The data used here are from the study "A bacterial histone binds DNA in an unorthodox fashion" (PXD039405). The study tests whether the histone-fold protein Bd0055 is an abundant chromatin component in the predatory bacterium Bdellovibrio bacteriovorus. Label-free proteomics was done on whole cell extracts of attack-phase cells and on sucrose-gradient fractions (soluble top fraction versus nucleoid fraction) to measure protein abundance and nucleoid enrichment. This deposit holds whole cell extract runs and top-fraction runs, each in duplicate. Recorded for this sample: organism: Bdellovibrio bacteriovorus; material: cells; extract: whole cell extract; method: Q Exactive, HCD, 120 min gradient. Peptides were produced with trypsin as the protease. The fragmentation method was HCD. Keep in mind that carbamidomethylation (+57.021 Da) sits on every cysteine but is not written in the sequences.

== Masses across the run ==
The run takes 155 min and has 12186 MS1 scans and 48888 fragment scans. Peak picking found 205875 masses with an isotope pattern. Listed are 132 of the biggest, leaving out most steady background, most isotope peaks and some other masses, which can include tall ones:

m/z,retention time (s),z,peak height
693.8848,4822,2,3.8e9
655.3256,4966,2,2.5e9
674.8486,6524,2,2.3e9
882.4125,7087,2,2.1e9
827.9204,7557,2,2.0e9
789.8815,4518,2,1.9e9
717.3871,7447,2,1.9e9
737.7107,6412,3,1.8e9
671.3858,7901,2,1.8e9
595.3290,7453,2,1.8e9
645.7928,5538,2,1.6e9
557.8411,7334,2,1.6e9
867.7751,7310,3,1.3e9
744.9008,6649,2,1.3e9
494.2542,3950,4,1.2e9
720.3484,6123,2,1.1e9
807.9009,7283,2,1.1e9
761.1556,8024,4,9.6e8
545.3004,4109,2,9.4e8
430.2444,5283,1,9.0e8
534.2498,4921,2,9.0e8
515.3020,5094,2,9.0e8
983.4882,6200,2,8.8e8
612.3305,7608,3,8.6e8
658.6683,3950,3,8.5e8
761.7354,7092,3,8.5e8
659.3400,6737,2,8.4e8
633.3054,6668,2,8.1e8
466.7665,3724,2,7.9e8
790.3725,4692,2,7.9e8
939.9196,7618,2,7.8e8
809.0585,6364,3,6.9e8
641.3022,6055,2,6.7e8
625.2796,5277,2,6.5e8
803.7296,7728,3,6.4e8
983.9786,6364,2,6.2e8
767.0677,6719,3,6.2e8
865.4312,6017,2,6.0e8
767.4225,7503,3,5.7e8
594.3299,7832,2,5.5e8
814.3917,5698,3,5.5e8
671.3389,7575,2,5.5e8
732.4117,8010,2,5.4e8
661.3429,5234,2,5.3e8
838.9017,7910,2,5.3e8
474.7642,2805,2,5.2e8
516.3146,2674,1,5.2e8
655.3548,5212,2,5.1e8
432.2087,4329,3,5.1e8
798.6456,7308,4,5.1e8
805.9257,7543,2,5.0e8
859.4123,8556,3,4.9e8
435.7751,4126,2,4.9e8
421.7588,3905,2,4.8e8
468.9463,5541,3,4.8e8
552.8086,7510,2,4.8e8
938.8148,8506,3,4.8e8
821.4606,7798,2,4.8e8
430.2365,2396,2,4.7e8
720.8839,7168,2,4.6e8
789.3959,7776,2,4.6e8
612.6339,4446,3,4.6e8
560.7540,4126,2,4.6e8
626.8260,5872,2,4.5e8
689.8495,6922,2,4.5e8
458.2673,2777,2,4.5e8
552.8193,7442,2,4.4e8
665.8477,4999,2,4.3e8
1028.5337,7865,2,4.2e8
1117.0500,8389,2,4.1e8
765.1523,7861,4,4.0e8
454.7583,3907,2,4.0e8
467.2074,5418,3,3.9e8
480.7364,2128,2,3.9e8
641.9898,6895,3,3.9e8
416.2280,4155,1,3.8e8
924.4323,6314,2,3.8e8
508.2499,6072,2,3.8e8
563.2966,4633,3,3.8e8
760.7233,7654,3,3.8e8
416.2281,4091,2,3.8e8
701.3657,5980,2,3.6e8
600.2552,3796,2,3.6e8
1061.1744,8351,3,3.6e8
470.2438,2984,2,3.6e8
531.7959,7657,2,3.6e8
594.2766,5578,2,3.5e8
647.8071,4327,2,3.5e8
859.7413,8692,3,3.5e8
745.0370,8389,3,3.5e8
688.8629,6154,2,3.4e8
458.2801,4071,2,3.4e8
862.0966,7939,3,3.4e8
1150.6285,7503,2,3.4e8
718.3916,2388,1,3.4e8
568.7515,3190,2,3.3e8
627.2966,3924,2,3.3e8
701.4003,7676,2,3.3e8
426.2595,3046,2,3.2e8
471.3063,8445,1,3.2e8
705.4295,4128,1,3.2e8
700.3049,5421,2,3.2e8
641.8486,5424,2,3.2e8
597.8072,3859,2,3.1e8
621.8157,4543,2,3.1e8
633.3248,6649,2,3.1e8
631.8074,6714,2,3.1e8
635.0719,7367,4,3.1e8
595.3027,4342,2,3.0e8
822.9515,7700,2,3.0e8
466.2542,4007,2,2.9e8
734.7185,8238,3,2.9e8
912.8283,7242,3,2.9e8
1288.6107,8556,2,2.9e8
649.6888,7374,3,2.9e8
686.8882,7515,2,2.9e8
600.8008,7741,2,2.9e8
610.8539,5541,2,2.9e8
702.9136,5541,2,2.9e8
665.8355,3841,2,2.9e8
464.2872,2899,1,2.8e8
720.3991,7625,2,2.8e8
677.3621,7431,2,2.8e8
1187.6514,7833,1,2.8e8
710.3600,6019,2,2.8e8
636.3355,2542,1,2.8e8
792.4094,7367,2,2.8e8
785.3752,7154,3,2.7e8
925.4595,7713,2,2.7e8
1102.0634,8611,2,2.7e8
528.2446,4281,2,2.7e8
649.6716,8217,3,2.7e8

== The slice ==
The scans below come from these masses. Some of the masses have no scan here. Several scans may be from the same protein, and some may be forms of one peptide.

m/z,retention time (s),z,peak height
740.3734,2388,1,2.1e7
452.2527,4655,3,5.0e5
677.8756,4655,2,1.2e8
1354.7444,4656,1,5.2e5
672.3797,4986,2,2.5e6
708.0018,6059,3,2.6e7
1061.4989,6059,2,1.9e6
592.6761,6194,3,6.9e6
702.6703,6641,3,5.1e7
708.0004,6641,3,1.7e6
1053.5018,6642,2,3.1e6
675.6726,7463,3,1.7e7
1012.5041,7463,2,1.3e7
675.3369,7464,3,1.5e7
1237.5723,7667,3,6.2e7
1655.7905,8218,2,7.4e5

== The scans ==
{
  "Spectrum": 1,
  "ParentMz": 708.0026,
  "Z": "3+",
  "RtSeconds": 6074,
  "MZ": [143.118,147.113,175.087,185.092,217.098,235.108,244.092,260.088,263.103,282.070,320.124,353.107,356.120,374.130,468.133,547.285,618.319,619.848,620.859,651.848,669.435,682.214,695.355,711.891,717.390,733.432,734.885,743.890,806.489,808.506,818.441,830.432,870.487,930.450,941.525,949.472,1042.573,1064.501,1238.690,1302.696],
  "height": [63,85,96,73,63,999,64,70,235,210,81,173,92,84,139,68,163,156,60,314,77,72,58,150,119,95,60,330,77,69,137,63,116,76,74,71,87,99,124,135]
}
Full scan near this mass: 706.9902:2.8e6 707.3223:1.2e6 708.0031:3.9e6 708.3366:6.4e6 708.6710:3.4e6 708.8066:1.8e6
Annotation:
y1	147.113
y7	733.432
y8	870.487
y9	941.525
y10	1042.573
y12	1302.696
y12++	651.848
y14++	743.890
y19++	930.450
b2	263.103
b3	320.124
y7-CH4SO	669.435
y8-CH4SO	806.489
y12-CH4SO	1238.690
y12-CH4SO++	619.848
y14-CH4SO++	711.891
y14-H2O++	734.885
a2	235.108
internal PS	185.092
internal SGD	260.088
Rank 1: DFGGSGDPSPYTAHGVLM[+15.9949]GIK (almost certain, 99%)

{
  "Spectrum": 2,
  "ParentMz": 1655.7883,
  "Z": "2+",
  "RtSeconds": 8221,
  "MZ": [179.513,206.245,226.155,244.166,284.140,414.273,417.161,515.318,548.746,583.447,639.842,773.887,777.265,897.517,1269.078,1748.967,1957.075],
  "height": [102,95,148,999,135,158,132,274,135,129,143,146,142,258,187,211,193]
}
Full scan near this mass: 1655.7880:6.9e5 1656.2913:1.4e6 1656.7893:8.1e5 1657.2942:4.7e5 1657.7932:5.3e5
Annotation:
y2	244.166
y4	414.273
y5	515.318
y8	897.517
y2-H2O	226.155
internal PW	284.140
internal TAED	417.161
Rank 1: YITAEDVGTSVQDMEHIYMETPWVTGIPK (about even, 60%)

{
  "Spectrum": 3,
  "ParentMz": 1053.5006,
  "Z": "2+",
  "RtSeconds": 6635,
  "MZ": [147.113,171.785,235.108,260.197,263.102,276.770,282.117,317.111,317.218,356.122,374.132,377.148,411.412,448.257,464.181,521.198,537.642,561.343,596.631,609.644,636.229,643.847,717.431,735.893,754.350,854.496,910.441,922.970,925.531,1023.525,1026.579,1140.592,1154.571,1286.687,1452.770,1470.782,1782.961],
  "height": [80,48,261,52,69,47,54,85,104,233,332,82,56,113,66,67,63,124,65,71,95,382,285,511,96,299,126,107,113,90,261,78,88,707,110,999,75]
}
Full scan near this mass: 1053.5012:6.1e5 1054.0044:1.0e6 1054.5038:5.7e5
Relative to scan 1, the neutral mass is about 16.00 Da lighter. Shared peaks include scan 1's b2 and y1. Moved by the same mass: scan 1's y7 to 717.431, y8 to 854.496, y9 to 925.531, y10 to 1026.579, y12 to 1286.687.
Annotation:
y1	147.113
y2	260.197
y3	317.218
y4	448.257
y5	561.343
y7	717.431
y8	854.496
y9	925.531
y10	1026.579
y12	1286.687
y12++	643.847
y14	1470.782
y14++	735.893
b2	263.102
b4	377.148
b5	464.181
b6	521.198
b7	636.229
y14-H2O	1452.770
a2	235.108
internal GSGD	317.111
Rank 1: DFGGSGDPSPYTAHGVLMGIK (almost certain, 99%)

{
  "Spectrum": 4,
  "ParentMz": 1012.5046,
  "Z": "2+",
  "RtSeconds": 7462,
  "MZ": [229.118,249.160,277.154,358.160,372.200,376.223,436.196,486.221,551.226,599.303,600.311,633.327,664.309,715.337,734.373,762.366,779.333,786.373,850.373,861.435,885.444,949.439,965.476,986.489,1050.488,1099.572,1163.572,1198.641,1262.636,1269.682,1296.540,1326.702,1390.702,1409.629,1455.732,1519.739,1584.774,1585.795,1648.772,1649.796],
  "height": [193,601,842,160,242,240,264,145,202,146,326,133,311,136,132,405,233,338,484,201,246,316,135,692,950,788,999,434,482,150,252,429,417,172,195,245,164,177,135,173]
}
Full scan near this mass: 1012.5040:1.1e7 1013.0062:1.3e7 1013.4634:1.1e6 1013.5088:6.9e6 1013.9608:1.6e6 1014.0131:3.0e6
Annotation:
y3	436.196
y4	551.226
y5	664.309
y6	779.333
y7	850.373
y8	949.439
y9	1050.488
y10	1163.572
y11	1262.636
y13	1390.702
y14	1519.739
y15	1648.772
b2	277.154
b3	376.223
b7	762.366
b8	861.435
y3-CH4SO	372.200
y5-CH4SO	600.311
y6-CH4SO	715.337
y7-CH4SO	786.373
y8-CH4SO	885.444
y9-CH4SO	986.489
y10-CH4SO	1099.572
y11-CH4SO	1198.641
y12-CH4SO	1269.682
y13-CH4SO	1326.702
y15-CH4SO	1584.774
a2	249.160
a7	734.373
internal VE	229.118
internal VEE	358.160
Rank 1: YLVEEGAVITVADIDM[+15.9949]NR (almost certain, 99%)

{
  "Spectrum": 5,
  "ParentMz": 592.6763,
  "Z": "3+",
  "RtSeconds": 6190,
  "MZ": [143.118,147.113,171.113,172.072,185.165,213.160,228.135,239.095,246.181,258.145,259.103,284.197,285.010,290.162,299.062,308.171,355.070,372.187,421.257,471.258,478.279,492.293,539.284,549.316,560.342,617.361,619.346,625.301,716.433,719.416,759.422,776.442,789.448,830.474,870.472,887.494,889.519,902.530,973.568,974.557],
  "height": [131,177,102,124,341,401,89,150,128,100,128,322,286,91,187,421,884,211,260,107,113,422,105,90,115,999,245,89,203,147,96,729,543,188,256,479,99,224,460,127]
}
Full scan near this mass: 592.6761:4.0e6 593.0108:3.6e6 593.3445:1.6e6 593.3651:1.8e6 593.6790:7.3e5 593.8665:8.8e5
Annotation:
y1	147.113
y2	246.181
y5	560.342
y6	617.361
y7	716.433
y8	830.474
y9	887.494
b2	171.113
b3	308.171
b4	421.257
b5	492.293
b7	719.416
b8	776.442
b9	889.519
y9-NH3	870.472
b3-H2O	290.162
b8-NH3	759.422
a2	143.118
internal GN	172.072
internal VQ	228.135
internal GSN	259.103
internal GSNL	372.187
Rank 1: GLHIAVQGLGNVGSNLVK (about even, 50%); or GIHIAVQGLGNVGSNLVK (about even, 50%)
Probable second peptide in the scan: VLALGISASLNK/2 at m/z 593.36, with b2 213.160, b3 284.197, y8 789.448, y9 902.530, y10 973.568

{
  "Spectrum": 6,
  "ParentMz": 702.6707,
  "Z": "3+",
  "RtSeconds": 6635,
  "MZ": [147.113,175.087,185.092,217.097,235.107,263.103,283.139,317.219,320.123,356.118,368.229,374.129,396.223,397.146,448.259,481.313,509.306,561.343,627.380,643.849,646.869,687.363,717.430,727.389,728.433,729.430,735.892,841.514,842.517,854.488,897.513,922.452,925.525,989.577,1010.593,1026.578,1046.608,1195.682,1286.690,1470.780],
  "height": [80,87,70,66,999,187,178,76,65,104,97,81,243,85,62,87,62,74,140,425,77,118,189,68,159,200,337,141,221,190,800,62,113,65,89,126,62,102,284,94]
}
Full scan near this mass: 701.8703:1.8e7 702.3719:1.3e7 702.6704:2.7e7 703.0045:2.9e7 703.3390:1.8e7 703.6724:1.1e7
Same neutral mass as scan 3, in a different charge state and at about the same time. The peaks in common include scan 3's y7, y8, y9, y10, y12, y12++, y14 and y14++.
Annotation:
y1	147.113
y3	317.219
y4	448.259
y5	561.343
y7	717.430
y8	854.488
y9	925.525
y10	1026.578
y12	1286.690
y12++	643.849
y13++	687.363
y14	1470.780
y14++	735.892
y19++	922.452
b2	263.103
b3	320.123
a2	235.107
internal PS	185.092
Rank 1: DFGGSGDPSPYTAHGVLMGIK (almost certain, 99%)
Probable second peptide in the scan: IPNALPQVEGVIR/2 at m/z 703.41, with b4 396.223, b5 509.306, y8 897.513, y9 1010.593, y11 1195.682

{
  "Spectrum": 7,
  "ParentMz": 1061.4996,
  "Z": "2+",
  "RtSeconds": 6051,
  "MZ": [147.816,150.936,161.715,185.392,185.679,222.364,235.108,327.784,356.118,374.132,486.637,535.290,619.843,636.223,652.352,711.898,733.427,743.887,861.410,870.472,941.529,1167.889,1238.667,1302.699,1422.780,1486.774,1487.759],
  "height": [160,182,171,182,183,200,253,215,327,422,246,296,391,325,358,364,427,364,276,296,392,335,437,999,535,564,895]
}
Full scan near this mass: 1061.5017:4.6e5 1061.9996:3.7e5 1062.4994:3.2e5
Same neutral mass as scan 1, at another charge and at about the same time. Recurring here: scan 1's y7, y8, y9, y12 and y14++.
Annotation:
y7	733.427
y8	870.472
y9	941.529
y12	1302.699
y14	1486.774
y14++	743.887
b7	636.223
y14-CH4SO	1422.780
a2	235.108
Rank 1: DFGGSGDPSPYTAHGVLM[+15.9949]GIK (highly likely, 90%)

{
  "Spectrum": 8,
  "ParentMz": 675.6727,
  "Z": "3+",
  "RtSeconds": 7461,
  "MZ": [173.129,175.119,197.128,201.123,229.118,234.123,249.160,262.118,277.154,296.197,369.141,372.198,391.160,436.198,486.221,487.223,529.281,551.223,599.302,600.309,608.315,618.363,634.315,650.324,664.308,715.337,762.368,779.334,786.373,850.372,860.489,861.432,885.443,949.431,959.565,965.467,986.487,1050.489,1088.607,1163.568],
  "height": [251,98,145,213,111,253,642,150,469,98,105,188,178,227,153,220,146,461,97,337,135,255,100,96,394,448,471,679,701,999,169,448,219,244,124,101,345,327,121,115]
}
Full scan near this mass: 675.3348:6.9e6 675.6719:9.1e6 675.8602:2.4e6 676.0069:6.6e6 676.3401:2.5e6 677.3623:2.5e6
Annotation:
y1	175.119
y3	436.198
y4	551.223
y5	664.308
y6	779.334
y7	850.372
y9	1050.489
y10	1163.568
b2	277.154
b5	634.315
b7	762.368
b8	861.432
y3-CH4SO	372.198
y4-CH4SO	487.223
y5-CH4SO	600.309
y6-CH4SO	715.337
y7-CH4SO	786.373
y8-CH4SO	885.443
y9-CH4SO	986.487
a2	249.160
internal TV-CO	173.129
internal TV	201.123
internal VE	229.118
Rank 1: YLVEEGAVITVADIDM[+15.9949]NR selected as M+1 (almost certain, 99%)

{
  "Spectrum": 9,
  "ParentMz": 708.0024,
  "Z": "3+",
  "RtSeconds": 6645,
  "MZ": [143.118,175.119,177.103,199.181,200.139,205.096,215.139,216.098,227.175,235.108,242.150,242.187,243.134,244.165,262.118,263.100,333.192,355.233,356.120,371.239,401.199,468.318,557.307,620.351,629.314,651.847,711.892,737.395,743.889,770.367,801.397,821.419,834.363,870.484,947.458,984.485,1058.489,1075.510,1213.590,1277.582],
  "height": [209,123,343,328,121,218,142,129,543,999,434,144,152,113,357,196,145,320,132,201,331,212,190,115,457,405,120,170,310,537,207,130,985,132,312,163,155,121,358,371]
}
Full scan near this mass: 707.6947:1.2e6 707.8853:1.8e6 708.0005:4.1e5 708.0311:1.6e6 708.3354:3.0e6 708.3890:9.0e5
Same precursor as scan 1, but 10 min later. Shared peaks include that scan's b2, y8, y12++ and y14++.
Annotation:
y8	870.484
y12++	651.847
y14++	743.889
y15++	801.397
b2	263.100
y2-H2O	242.187
y14-CH4SO++	711.892
a2	235.108
internal FGG	262.118
Rank 1: DFGGSGDPSPYTAHGVLM[+15.9949]GIK (highly likely, 90%)

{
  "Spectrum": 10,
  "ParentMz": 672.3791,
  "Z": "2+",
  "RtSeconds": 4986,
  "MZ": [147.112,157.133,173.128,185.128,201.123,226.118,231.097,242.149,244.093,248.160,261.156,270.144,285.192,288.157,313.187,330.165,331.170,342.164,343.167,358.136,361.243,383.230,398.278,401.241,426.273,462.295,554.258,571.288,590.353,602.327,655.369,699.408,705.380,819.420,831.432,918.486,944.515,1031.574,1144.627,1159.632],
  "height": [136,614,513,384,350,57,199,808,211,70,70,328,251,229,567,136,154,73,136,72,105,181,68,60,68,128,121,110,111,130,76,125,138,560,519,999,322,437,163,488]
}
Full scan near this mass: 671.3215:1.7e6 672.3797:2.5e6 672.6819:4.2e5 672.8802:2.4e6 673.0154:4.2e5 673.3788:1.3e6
Annotation:
y1	147.112
y2	248.160
y3	361.243
y4	462.295
y5	590.353
y6	705.380
y7	819.420
y8	918.486
y9	1031.574
y11	1159.632
b2	185.128
b3	242.149
b4	313.187
b5	426.273
a2	157.133
a4	285.192
a5	398.278
internal DQ	244.093
internal NDQ	358.136
Rank 1: ALGAIVNDQTITK (almost certain, 99%)

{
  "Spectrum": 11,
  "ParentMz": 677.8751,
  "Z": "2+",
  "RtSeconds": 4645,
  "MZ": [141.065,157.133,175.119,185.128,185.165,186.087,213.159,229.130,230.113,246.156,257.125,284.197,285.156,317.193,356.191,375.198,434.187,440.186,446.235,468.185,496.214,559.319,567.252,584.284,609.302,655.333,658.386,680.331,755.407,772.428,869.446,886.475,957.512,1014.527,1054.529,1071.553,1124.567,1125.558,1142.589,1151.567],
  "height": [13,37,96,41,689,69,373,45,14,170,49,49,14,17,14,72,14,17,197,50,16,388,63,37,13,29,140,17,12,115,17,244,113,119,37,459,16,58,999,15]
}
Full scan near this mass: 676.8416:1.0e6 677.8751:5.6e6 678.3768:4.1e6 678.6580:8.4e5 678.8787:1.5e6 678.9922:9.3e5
Annotation:
y1	175.119
y2	246.156
y3	375.198
y4	446.235
y5	559.319
y6	658.386
y7	772.428
y8	886.475
y9	957.512
y10	1014.527
y11	1071.553
y12	1142.589
b2	213.159
b3	284.197
y2-NH3	229.130
y7-NH3	755.407
y8-NH3	869.446
y11-NH3	1054.529
y12-NH3	1125.558
b8-NH3	680.331
a2	185.165
internal IA-CO	157.133
internal IA	185.128
internal AN	186.087
internal AGGA	257.125
Rank 1: VIAGGANNVLAEAR (almost certain, 99%)

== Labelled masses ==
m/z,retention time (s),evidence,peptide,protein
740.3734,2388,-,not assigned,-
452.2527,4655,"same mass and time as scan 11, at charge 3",VIAGGANNVLAEAR,Leucine dehydrogenase (Q6MLI1)
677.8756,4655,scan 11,VIAGGANNVLAEAR,Leucine dehydrogenase (Q6MLI1)
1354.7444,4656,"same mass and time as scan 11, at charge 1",VIAGGANNVLAEAR,Leucine dehydrogenase (Q6MLI1)
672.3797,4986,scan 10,ALGAIVNDQTITK,Leucine dehydrogenase (Q6MLI1)
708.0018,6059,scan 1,DFGGSGDPSPYTAHGVLM[+15.9949]GIK,Leucine dehydrogenase (Q6MLI1)
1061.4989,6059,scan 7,DFGGSGDPSPYTAHGVLM[+15.9949]GIK,Leucine dehydrogenase (Q6MLI1)
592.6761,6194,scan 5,GLHIAVQGLGNVGSNLVK (I or L uncertain),Leucine dehydrogenase (Q6MLI1)
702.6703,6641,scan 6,DFGGSGDPSPYTAHGVLMGIK,Leucine dehydrogenase (Q6MLI1)
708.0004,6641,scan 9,DFGGSGDPSPYTAHGVLM[+15.9949]GIK,Leucine dehydrogenase (Q6MLI1)
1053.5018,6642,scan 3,DFGGSGDPSPYTAHGVLMGIK,Leucine dehydrogenase (Q6MLI1)
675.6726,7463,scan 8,YLVEEGAVITVADIDM[+15.9949]NR selected as M+1,Leucine dehydrogenase (Q6MLI1)
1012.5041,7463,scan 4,YLVEEGAVITVADIDM[+15.9949]NR,Leucine dehydrogenase (Q6MLI1)
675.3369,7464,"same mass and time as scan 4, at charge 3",YLVEEGAVITVADIDM[+15.9949]NR,Leucine dehydrogenase (Q6MLI1)
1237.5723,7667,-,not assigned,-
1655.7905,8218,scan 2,YITAEDVGTSVQDMEHIYMETPWVTGIPK (uncertain),"Leucine dehydrogenase (Q6MLI1), if the peptide is right"

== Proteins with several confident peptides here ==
- Scans 1, 3, 4, 5, 6, 7, 8, 9, 10 and 11: 5 peptides of Leucine dehydrogenase (Bd2028, Q6MLI1). These scans cover residues 145-165, 179-214, 244-256 and 261-274 of its 376 residues. Scan 2 may belong here too.